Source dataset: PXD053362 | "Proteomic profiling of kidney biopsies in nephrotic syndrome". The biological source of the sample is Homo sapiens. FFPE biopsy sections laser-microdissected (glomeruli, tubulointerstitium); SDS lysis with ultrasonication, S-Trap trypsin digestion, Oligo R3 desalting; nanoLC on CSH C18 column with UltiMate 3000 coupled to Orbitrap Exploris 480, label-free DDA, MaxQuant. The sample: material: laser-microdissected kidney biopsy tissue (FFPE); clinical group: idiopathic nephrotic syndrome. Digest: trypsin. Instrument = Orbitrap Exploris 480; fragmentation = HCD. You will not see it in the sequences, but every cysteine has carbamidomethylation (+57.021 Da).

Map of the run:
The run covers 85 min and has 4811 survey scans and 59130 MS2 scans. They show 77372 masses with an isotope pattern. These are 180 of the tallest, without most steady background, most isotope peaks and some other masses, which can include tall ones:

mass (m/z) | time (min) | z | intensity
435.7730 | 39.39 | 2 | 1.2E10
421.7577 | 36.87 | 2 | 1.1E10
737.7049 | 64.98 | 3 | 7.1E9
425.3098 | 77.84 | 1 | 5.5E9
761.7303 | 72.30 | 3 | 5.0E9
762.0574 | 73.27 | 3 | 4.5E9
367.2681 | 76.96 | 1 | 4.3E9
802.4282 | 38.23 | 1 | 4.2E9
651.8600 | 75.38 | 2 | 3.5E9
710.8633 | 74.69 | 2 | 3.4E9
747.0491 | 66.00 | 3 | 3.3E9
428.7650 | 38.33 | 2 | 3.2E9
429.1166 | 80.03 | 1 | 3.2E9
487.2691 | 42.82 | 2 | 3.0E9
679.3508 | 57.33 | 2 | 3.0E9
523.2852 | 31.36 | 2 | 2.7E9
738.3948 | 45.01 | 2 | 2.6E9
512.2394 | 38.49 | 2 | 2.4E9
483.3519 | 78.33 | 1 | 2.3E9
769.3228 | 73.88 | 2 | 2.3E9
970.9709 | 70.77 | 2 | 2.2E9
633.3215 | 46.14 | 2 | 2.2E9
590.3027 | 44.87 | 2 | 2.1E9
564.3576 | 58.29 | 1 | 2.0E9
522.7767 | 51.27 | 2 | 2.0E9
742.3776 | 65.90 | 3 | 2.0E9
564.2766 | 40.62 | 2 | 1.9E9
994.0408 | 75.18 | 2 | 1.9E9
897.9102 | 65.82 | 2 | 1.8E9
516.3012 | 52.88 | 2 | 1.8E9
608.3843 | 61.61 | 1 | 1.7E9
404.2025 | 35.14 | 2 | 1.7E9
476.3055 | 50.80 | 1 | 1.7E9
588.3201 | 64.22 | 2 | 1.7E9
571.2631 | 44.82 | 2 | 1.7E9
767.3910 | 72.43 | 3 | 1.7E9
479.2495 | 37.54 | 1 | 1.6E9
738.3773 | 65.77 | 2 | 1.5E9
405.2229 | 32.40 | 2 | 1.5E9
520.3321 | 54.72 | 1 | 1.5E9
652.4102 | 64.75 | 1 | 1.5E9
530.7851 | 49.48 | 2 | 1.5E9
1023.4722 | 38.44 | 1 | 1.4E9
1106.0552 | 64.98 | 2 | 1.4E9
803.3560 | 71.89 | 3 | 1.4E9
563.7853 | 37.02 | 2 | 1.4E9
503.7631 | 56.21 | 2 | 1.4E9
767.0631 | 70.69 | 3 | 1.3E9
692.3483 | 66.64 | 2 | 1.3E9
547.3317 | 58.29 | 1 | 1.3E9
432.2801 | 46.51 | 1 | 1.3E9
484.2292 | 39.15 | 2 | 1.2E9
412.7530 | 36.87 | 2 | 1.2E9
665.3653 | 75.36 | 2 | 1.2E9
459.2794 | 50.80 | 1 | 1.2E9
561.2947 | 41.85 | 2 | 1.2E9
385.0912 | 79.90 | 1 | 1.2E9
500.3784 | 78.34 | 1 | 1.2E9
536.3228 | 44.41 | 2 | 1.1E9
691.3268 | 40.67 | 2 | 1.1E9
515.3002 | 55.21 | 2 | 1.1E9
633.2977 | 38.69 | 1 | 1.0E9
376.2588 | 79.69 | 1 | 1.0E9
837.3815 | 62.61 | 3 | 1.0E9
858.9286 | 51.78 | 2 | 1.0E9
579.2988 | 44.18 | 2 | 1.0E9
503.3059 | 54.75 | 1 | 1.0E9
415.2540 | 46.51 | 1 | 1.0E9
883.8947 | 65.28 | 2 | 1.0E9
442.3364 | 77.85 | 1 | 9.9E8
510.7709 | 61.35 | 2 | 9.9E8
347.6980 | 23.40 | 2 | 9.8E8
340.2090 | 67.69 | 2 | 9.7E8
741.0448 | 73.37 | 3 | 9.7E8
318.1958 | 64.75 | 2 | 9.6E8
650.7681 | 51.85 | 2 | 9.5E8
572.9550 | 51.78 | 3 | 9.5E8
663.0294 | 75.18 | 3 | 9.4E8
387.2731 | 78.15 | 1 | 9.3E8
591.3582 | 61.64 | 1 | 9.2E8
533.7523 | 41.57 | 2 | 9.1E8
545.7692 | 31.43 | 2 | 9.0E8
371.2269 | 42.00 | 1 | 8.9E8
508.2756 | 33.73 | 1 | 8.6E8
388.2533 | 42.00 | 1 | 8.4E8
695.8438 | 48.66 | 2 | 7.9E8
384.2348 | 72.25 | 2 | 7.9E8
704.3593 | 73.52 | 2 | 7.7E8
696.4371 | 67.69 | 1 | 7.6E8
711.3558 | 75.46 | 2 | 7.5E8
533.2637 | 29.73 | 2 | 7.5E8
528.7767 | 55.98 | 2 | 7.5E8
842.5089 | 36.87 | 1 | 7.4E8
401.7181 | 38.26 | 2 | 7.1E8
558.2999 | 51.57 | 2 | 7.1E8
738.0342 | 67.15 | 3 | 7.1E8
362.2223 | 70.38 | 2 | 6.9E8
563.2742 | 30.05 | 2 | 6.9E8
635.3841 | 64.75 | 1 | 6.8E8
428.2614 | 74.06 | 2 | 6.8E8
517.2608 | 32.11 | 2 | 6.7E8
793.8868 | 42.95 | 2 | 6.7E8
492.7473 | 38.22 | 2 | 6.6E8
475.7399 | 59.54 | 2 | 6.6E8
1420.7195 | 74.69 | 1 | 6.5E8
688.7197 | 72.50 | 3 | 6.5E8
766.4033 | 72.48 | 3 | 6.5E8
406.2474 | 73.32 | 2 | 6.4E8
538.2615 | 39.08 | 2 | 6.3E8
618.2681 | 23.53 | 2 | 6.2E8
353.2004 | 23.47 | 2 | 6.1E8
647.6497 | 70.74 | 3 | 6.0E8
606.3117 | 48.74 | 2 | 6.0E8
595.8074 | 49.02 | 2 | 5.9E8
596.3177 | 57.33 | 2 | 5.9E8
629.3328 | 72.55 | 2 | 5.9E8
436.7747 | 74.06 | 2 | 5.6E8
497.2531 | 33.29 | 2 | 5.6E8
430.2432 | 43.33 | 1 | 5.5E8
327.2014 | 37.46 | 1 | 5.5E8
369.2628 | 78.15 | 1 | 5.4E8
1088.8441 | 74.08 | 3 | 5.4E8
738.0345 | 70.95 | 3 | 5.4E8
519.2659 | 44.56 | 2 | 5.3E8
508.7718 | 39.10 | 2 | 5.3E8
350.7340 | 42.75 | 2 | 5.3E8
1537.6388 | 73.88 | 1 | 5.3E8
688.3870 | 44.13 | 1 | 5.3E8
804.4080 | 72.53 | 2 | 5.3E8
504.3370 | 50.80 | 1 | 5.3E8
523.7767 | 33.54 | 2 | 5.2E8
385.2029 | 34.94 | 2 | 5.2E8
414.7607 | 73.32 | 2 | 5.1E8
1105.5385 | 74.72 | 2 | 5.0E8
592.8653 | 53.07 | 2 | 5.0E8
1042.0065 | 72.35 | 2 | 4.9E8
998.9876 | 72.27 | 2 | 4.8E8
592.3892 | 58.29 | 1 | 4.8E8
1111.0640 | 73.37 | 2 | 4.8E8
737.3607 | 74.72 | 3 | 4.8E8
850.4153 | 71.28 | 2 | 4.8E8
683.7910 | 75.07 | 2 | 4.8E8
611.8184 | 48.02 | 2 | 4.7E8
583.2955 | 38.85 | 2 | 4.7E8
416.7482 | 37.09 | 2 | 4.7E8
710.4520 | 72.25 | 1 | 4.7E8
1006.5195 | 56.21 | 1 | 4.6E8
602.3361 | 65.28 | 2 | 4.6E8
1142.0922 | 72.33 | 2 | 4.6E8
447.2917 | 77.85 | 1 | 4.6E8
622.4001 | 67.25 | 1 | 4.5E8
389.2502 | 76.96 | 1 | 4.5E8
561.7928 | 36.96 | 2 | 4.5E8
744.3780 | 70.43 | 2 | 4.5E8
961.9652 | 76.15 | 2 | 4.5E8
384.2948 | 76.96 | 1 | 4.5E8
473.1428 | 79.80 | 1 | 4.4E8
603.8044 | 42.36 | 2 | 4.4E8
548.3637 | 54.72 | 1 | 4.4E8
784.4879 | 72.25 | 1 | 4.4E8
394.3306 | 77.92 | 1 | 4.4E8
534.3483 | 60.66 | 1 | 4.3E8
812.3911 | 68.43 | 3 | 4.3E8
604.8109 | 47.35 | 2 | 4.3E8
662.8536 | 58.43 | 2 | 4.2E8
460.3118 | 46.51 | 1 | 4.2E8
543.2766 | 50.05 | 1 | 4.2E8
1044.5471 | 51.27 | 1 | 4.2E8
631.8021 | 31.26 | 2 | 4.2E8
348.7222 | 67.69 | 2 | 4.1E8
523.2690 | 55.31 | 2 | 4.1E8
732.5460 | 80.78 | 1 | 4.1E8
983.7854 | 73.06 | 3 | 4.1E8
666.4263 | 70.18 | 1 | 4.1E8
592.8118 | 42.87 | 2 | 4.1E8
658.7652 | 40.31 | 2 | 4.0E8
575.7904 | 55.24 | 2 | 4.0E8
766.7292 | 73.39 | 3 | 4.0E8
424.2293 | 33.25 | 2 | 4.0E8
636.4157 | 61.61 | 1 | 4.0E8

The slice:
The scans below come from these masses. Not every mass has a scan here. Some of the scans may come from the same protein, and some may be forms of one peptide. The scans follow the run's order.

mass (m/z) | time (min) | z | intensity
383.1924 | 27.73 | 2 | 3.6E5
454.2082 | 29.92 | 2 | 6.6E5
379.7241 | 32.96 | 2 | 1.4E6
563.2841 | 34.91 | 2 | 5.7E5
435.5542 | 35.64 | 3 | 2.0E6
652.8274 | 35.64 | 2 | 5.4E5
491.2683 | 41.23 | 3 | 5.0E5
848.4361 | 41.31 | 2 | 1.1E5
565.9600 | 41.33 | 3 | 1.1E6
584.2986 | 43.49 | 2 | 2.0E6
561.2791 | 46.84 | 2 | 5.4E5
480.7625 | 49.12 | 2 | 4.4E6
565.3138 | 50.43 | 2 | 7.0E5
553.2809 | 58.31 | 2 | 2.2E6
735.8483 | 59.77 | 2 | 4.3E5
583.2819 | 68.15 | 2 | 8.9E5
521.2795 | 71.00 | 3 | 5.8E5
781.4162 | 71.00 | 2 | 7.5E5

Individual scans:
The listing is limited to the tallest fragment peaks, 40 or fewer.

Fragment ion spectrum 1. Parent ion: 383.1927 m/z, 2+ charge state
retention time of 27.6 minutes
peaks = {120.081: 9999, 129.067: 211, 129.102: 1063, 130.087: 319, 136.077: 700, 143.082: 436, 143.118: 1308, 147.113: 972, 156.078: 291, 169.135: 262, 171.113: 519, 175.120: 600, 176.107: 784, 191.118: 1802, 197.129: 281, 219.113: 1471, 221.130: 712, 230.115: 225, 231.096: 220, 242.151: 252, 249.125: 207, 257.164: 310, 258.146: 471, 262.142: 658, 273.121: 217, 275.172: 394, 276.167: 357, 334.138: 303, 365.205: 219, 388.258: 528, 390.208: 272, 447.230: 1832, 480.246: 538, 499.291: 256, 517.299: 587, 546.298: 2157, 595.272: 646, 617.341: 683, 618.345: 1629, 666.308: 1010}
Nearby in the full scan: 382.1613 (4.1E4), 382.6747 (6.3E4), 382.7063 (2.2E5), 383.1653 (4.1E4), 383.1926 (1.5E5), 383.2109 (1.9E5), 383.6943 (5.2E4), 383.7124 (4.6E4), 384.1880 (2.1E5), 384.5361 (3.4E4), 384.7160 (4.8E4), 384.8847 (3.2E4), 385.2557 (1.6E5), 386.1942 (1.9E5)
Explained peaks: 120.081 = imm F; 129.102 = y1-H2O; 130.087 = y1-NH3; 143.118 = a2; 147.113 = y1; 171.113 = b2; 191.118 = int(FA-CO); 219.113 = int(FA); 258.146 = a3; 262.142 = y2; 334.138 = int(ADF); 480.246 = y4; 595.272 = y5; 666.308 = y6
Candidates:
  VADFADK (98%)
From: ATP synthase peripheral stalk subunit b, mitochondrial (ATP5PB, P24539)

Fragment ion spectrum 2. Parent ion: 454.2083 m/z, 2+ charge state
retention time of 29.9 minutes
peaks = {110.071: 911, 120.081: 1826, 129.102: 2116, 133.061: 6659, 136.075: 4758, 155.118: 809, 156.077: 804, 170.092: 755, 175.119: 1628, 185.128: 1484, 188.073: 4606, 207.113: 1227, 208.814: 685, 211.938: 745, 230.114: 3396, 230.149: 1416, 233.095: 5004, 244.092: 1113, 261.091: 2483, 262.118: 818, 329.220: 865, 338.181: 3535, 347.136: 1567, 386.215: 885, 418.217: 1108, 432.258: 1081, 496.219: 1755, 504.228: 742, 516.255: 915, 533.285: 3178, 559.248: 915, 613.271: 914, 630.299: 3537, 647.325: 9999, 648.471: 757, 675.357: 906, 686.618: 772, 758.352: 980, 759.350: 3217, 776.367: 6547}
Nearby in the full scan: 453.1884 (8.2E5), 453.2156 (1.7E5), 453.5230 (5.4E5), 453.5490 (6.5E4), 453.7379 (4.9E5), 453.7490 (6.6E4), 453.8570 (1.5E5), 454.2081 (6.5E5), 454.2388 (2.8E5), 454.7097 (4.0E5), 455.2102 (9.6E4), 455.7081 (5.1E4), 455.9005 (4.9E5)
Explained peaks: 120.081 = imm F; 133.061 = y1; 230.114 = y2; 233.095 = a2; 244.092 = int(EN); 261.091 = b2; 262.118 = int(NF); 347.136 = a3; 386.215 = y3; 516.255 = y4-NH3; 533.285 = y4; 630.299 = y5-NH3; 647.325 = y5; 758.352 = y6-H2O; 759.350 = y6-NH3; 776.367 = y6
Candidates:
  MENFRPN (99%)
From: Mitochondrial amidoxime reducing component 2 (MTARC2, Q969Z3)

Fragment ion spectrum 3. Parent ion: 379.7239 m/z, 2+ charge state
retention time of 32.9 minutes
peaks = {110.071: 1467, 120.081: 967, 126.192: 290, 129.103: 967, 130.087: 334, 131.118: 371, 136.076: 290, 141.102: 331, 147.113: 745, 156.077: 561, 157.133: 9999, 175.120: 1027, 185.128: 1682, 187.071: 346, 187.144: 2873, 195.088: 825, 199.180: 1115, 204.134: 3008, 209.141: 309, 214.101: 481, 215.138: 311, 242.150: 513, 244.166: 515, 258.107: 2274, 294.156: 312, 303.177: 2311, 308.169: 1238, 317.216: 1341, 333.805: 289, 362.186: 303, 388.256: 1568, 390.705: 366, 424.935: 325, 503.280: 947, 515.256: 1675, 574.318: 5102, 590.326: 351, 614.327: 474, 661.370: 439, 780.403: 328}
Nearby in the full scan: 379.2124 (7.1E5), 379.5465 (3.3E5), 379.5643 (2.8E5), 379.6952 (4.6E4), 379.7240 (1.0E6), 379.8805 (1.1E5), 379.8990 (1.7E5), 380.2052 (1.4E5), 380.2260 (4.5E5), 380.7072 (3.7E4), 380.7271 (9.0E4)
Explained peaks: 129.103 = y1-H2O; 130.087 = y1-NH3; 147.113 = y1; 157.133 = a2; 185.128 = b2; 187.071 = int(AD); 204.134 = y2; 242.150 = int(ALG); 258.107 = int(ADA); 317.216 = y3; 388.256 = y4; 503.280 = y5; 574.318 = y6
Candidates:
  AIADALGK (99%)
From: UDP-glucuronosyltransferase 1A9 (UGT1A9, O60656) (or a close relative)

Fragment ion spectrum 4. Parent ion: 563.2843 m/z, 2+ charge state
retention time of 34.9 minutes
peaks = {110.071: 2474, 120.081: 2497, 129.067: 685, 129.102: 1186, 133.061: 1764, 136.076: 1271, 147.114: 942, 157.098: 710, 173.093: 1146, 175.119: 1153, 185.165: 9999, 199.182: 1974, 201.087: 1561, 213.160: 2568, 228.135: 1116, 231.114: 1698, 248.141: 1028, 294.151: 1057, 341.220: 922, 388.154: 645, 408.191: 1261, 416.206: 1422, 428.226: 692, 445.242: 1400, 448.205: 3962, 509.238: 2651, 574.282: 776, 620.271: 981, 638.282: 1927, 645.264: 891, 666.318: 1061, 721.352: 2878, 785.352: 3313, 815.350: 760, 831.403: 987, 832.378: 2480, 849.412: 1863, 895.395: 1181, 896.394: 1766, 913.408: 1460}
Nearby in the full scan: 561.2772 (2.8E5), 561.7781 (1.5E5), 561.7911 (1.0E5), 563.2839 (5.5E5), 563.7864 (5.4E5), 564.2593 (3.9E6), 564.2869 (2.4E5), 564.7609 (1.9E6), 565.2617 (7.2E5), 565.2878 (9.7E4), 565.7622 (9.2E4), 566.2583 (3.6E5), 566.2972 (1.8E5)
Explained peaks: 120.081 = imm F; 129.102 = y1-H2O; 147.114 = y1; 185.165 = a2; 213.160 = b2; 228.135 = int(VQ); 294.151 = y2; 341.220 = b3; 408.191 = y3; 445.242 = y4-CH4SO; 448.205 = y7-H2O++; 509.238 = y4; 574.282 = y5-CH4SO; 620.271 = y5-H2O; 638.282 = y5; 721.352 = y6-CH4SO; 785.352 = y6; 849.412 = y7-CH4SO; 895.395 = y7-H2O; 913.408 = y7
Candidates:
  LVQFETNM[Oxidation]K (99%)
From: Mitochondrial amidoxime reducing component 2 (MTARC2, Q969Z3)

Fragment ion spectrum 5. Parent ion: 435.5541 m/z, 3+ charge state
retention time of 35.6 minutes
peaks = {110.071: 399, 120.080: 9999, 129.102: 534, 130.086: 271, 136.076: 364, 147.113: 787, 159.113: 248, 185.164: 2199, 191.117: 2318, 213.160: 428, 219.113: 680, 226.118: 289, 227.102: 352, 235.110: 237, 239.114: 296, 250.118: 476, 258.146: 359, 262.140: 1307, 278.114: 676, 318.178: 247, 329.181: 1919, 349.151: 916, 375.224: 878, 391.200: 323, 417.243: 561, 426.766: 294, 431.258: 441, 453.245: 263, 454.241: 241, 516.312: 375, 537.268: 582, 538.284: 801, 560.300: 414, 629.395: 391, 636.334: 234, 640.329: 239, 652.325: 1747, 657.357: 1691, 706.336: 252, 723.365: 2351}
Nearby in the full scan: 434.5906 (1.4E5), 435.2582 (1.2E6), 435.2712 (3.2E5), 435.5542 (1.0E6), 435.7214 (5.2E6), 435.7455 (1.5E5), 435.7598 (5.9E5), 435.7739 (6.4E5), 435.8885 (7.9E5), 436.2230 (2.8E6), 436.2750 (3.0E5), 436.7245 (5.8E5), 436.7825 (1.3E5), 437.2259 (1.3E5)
Explained peaks: 110.071 = imm H; 120.080 = imm F; 129.102 = y1-H2O; 130.086 = y1-NH3; 147.113 = y1; 239.114 = b2; 258.146 = y2-NH3; 453.245 = b4; 537.268 = y4; 636.334 = y5; 706.336 = y6-NH3; 723.365 = y6
Candidates:
  HTTIESVDFQK (99%)
From: Serpin B12 (SERPINB12, Q96P63)

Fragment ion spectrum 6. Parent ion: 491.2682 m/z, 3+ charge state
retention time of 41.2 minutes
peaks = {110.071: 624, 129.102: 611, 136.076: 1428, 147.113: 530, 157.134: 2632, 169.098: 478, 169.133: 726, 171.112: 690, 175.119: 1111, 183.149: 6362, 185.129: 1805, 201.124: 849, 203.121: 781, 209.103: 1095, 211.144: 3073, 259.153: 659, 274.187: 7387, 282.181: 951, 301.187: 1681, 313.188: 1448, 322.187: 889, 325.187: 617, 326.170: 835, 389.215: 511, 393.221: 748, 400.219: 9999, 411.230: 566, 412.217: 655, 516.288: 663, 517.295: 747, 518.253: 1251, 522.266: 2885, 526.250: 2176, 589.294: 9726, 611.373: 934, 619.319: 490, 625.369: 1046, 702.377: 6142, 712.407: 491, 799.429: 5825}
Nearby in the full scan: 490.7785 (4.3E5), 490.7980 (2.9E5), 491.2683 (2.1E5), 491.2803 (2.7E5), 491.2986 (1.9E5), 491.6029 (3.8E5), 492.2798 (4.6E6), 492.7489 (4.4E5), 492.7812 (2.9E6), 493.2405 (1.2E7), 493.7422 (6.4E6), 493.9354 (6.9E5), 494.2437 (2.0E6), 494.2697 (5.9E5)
Explained peaks: 110.071 = imm H; 129.102 = y1-H2O; 147.113 = y1; 209.103 = b2; 301.187 = y3; 313.188 = y6++; 322.187 = b3; 393.221 = b4; 412.217 = y4-NH3; 522.266 = b5; 619.319 = b6; 625.369 = y6
Candidates:
  AHLAEPLDPVQPGK (90%)
From: Cytoplasmic aconitate hydratase (ACO1, P21399)

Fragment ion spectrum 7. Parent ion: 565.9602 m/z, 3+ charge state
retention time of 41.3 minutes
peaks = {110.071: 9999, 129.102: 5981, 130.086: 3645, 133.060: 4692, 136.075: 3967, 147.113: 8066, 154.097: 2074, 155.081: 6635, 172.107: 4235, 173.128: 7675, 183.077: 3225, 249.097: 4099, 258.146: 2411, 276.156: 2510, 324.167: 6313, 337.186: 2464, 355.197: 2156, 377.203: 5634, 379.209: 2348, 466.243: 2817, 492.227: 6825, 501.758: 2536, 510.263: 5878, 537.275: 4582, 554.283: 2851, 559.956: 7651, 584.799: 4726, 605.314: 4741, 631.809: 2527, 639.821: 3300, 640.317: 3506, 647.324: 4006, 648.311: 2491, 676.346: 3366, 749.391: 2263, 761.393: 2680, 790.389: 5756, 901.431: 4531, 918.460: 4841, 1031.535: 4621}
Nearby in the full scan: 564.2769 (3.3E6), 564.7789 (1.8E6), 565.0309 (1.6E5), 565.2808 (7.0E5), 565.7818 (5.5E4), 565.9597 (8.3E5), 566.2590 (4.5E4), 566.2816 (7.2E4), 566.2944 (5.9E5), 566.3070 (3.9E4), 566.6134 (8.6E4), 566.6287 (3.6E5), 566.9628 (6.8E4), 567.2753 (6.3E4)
Explained peaks: 110.071 = imm H; 129.102 = y1-H2O; 130.086 = y1-NH3; 147.113 = y1; 172.107 = a2; 183.077 = b2-NH3; 258.146 = y2-H2O; 276.156 = y2; 324.167 = b6-H2O++; 377.203 = y3; 379.209 = int(IQH); 466.243 = int(SIQH); 492.227 = y4; 501.758 = b9-H2O++; 510.263 = b5-H2O; 537.275 = b10-H2O++; 559.956 = prec-H2O+++; 584.799 = y10++; 605.314 = y5; 639.821 = y11-H2O++; 640.317 = y11-NH3++; 647.324 = b6-H2O; 648.311 = b6-NH3; 676.346 = y6; 761.393 = b7-NH3; 790.389 = y7; 901.431 = y8-NH3; 918.460 = y8; 1031.535 = y9
Candidates:
  QASIQHIQNAIDTEK (99%)
From: ATP synthase peripheral stalk subunit b, mitochondrial (ATP5PB, P24539)

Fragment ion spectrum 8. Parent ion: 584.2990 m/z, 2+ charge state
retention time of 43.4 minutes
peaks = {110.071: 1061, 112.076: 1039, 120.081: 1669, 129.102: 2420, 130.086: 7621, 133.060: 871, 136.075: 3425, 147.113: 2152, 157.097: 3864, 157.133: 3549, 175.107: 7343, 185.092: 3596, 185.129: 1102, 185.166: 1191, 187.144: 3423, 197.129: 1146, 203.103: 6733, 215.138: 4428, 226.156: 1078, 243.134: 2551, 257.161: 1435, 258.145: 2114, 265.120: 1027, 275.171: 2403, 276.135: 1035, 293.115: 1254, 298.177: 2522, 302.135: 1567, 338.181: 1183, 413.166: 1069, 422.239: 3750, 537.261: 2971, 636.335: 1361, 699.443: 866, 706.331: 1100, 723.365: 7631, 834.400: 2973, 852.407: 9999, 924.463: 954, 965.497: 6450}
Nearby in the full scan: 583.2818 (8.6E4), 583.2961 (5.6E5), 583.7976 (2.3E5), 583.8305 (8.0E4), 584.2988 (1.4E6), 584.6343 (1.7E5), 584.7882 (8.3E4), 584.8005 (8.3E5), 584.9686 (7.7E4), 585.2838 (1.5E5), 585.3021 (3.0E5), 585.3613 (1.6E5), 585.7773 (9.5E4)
Against scan 5, this peptide measures about 137.06 Da lighter. The peaks in common include scan 5's y1, y4, y5 and y6.
Explained peaks: 120.081 = imm F; 129.102 = y1-H2O; 130.086 = y1-NH3; 147.113 = y1; 175.107 = a2; 185.092 = b2-H2O; 187.144 = int(TI-CO); 197.129 = int(TI-H2O); 203.103 = b2; 215.138 = int(TI); 243.134 = int(IE); 257.161 = y2-H2O; 258.145 = y2-NH3; 275.171 = y2; 276.135 = int(FQ); 298.177 = b3-H2O; 302.135 = int(SVD); 422.239 = y3; 537.261 = y4; 636.335 = y5; 723.365 = y6; 834.400 = y7-H2O; 852.407 = y7; 965.497 = y8
Candidates:
  TTIESVDFQK (99%)
From: Serpin B12 (SERPINB12, Q96P63)

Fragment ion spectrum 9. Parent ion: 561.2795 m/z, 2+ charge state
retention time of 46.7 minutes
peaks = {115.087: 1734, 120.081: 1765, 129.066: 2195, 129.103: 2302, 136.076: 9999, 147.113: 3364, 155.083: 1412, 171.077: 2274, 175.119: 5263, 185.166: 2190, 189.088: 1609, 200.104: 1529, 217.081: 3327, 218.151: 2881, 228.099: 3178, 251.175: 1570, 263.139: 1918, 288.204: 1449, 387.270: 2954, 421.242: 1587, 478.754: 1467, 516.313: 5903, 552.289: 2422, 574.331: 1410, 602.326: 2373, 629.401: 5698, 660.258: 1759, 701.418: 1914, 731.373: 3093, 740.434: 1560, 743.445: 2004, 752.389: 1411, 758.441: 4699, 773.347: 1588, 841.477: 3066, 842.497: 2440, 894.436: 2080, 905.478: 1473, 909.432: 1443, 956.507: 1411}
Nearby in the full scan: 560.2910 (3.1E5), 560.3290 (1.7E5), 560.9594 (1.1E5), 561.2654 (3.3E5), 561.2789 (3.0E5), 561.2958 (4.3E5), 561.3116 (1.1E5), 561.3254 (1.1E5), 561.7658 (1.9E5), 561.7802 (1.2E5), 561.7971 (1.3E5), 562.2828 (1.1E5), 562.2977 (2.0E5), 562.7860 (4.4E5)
Explained peaks: 175.119 = y1; 189.088 = a2; 217.081 = b2; 288.204 = y2; 387.270 = y3; 516.313 = y4; 629.401 = y5; 740.434 = y6-H2O; 758.441 = y6; 841.477 = y7-CH4SO; 905.478 = y7; 956.507 = y8-CH4SO
Candidates:
  TDM[Oxidation]ELEVLR (99%)
From: Xaa-Pro dipeptidase (PEPD, P12955)

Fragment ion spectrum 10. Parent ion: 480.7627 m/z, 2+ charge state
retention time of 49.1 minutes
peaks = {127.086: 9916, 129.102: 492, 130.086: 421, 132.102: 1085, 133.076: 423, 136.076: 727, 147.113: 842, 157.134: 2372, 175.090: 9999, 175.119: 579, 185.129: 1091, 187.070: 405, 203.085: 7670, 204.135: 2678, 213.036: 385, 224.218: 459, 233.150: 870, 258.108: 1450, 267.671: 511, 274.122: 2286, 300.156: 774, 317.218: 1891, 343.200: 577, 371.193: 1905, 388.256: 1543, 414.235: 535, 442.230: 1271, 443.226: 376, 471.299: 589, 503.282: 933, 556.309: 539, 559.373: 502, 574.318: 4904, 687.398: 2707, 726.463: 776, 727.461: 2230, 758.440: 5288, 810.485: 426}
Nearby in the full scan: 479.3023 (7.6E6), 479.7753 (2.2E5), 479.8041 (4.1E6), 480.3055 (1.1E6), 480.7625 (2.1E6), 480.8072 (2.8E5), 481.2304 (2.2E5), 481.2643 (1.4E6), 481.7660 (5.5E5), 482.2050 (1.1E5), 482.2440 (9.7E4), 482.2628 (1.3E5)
Relative to scan 3, the neutral mass is about 202.08 Da heavier. Shared peaks include scan 3's y1, y2, y3, y4, y5 and y6.
Explained peaks: 129.102 = y1-H2O; 130.086 = y1-NH3; 147.113 = y1; 157.134 = int(AI-CO); 175.090 = a2; 185.129 = int(AI); 187.070 = int(AD); 203.085 = b2; 204.135 = y2; 258.108 = int(ADA); 274.122 = b3; 300.156 = int(IAD); 317.218 = y3; 371.193 = int(AIAD); 388.256 = y4; 503.282 = y5; 556.309 = y6-H2O; 574.318 = y6; 687.398 = y7; 758.440 = y8
Candidates:
  AMAIADALGK (99%)
From: UDP-glucuronosyltransferase 1A9 (UGT1A9, O60656) (or a close relative)

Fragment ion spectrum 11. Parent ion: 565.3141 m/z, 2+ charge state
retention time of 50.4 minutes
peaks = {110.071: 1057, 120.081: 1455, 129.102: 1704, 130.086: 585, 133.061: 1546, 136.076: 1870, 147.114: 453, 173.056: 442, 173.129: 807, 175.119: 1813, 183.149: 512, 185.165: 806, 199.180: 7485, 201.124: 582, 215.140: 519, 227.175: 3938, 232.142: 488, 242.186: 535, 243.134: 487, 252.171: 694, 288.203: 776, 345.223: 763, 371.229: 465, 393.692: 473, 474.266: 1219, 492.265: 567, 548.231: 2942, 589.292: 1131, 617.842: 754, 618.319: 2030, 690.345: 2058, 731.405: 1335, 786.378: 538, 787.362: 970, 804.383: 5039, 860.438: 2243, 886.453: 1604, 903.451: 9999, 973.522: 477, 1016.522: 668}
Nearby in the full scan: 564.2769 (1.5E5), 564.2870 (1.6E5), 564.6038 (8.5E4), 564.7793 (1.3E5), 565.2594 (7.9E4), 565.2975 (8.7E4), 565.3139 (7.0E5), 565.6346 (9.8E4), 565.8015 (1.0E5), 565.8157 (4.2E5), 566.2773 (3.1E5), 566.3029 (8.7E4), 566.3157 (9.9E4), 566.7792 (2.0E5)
Explained peaks: 175.119 = y1; 199.180 = a2; 215.140 = int(EL-CO); 227.175 = b2; 232.142 = y2; 243.134 = int(EL); 345.223 = y3; 393.692 = y7-H2O++; 474.266 = y4; 589.292 = y5; 690.345 = y6; 786.378 = y7-H2O; 787.362 = y7-NH3; 804.383 = y7; 903.451 = y8
Candidates:
  LIVNTDELGR (99%)
From: T-complex protein 1 subunit alpha (TCP1, P17987)

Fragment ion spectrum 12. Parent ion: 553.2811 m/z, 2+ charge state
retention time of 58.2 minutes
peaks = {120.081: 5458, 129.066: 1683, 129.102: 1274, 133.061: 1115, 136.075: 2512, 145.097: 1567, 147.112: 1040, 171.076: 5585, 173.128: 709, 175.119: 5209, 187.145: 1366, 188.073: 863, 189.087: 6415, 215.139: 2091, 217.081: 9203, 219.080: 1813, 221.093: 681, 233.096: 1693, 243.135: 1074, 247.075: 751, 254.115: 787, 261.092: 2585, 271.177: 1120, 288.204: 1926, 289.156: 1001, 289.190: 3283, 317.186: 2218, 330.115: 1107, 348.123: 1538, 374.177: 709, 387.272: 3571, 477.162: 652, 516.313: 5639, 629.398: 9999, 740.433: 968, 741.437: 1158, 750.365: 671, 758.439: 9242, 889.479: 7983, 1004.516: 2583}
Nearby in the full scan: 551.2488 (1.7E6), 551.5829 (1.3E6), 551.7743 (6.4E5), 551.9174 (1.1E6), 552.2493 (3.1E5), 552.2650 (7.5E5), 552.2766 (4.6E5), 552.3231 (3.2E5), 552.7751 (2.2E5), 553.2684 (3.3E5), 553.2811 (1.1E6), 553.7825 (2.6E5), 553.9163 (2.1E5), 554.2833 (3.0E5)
Compared with scan 9, this peptide measures about 16.00 Da lighter. The peaks in common include that scan's b2, y1, y2, y3, y4, y5 and y6. Shifted by that mass: that scan's y7 to 889.479.
Explained peaks: 175.119 = y1; 189.087 = a2; 215.139 = int(EL-CO); 217.081 = b2; 219.080 = int(DM-CO); 233.096 = int(ME-CO); 243.135 = int(EL); 247.075 = int(DM); 261.092 = int(ME); 271.177 = y2-NH3; 288.204 = y2; 330.115 = b3-H2O; 348.123 = b3; 374.177 = int(MEL); 387.272 = y3; 477.162 = b4; 516.313 = y4; 629.398 = y5; 740.433 = y6-H2O; 758.439 = y6; 889.479 = y7; 1004.516 = y8
Candidates:
  TDMELEVLR (99%)
From: Xaa-Pro dipeptidase (PEPD, P12955)

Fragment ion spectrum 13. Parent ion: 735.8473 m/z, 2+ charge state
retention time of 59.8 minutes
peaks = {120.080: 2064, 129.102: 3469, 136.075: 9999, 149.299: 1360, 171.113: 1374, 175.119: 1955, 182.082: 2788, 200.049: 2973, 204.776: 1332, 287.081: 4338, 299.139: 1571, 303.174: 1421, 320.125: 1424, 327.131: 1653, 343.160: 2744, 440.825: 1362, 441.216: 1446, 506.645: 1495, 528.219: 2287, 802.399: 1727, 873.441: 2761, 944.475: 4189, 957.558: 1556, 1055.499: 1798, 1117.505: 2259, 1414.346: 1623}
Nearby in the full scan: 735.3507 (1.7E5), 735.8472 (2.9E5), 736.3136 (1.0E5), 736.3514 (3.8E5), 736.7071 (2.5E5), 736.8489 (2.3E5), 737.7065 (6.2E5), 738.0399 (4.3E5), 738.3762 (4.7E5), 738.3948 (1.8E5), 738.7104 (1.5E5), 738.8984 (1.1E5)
Explained peaks: no assignments
Candidates: none found

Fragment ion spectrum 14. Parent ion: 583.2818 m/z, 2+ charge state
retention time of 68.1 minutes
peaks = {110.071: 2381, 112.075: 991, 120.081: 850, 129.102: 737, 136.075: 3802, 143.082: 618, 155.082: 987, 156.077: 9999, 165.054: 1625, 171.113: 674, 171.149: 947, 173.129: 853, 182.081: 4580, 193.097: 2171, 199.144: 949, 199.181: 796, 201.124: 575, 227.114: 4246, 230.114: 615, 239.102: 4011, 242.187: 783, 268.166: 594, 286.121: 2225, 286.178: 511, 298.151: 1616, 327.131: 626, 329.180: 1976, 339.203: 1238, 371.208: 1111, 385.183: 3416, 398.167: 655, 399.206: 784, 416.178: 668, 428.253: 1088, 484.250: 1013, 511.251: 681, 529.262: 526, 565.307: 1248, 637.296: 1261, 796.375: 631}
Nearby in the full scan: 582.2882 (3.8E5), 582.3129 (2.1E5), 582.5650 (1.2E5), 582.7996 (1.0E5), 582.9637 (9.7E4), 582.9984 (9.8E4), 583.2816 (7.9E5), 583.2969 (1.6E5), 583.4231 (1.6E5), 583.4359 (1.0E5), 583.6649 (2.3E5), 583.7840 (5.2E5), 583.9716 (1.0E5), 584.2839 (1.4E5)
Explained peaks: 136.075 = imm Y; 143.082 = b2; 182.081 = y1; 239.102 = y2; 286.121 = int(PGM); 399.206 = int(PGMI); 511.251 = b6-H2O; 529.262 = b6; 637.296 = y6
Candidates:
  AALDGTPGMIGY (85%)
  something else (15%)
From: Dihydropteridine reductase (QDPR, P09417)

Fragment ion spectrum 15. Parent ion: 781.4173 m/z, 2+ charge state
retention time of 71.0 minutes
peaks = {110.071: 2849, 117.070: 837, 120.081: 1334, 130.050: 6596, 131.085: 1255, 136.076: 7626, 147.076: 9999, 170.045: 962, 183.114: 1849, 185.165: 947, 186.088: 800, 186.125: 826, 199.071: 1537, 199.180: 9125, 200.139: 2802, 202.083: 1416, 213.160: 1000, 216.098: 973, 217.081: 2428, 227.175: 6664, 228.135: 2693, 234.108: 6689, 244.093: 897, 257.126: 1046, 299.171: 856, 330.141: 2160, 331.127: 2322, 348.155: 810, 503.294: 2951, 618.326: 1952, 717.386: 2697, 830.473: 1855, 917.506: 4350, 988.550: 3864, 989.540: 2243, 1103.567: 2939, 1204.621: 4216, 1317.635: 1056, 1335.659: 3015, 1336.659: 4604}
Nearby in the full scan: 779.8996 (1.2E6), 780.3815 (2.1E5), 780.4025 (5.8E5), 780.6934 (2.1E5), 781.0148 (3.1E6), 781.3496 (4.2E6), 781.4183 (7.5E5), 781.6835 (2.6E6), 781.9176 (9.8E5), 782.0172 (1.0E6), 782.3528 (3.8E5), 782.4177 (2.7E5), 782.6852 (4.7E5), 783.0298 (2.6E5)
Explained peaks: 199.180 = a2; 227.175 = b2; 503.294 = y4; 618.326 = y5; 717.386 = y6; 830.473 = y7; 917.506 = y8; 988.550 = y9; 1103.567 = y10; 1204.621 = y11; 1317.635 = y12-H2O; 1335.659 = y12; 1336.659 = y12 13C
Candidates:
  LIMTDASLVDLNTR (99%)
From: Mitochondrial amidoxime reducing component 2 (MTARC2, Q969Z3)

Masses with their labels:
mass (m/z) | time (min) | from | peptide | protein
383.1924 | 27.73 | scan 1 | VADFADK | ATP5PB
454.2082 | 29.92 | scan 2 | MENFRPN | MTARC2
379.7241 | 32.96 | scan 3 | AIADALGK | UGT1A9 (or a close relative)
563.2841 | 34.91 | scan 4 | LVQFETNM[Oxidation]K | MTARC2
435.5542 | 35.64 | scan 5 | HTTIESVDFQK | SERPINB12
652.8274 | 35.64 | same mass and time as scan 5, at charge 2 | HTTIESVDFQK | SERPINB12
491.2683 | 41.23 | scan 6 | AHLAEPLDPVQPGK | ACO1
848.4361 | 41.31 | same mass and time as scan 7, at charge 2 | QASIQHIQNAIDTEK | ATP5PB
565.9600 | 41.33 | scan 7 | QASIQHIQNAIDTEK | ATP5PB
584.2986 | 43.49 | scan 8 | TTIESVDFQK | SERPINB12
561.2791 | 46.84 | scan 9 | TDM[Oxidation]ELEVLR | PEPD
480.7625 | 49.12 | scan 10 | AMAIADALGK | UGT1A9 (or a close relative)
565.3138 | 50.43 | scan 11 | LIVNTDELGR | TCP1
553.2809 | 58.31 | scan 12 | TDMELEVLR | PEPD
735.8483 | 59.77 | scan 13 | not assigned | -
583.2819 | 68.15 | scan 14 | AALDGTPGMIGY | QDPR
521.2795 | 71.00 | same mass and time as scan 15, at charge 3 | LIMTDASLVDLNTR | MTARC2
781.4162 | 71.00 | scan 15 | LIMTDASLVDLNTR | MTARC2

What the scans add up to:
- Scans 1 and 7: 2 peptides of ATP synthase peripheral stalk subunit b, mitochondrial (ATP5PB, P24539). These scans cover residues 120-126 and 140-154 of its 256 residues.
- Scans 2, 4 and 15: 3 peptides of Mitochondrial amidoxime reducing component 2 (MTARC2, Q969Z3). These scans cover residues 179-187, 213-226 and 233-239 of its 335 residues.
- Scans 3 and 10: 2 peptides of UDP-glucuronosyltransferase 1A9 (UGT1A9, O60656). These scans cover residues 316-325 of its 530 residues. Each could also come from a close relative.
- Scans 5 and 8: 2 peptides of Serpin B12 (SERPINB12, Q96P63). These scans cover residues 139-149 of its 405 residues.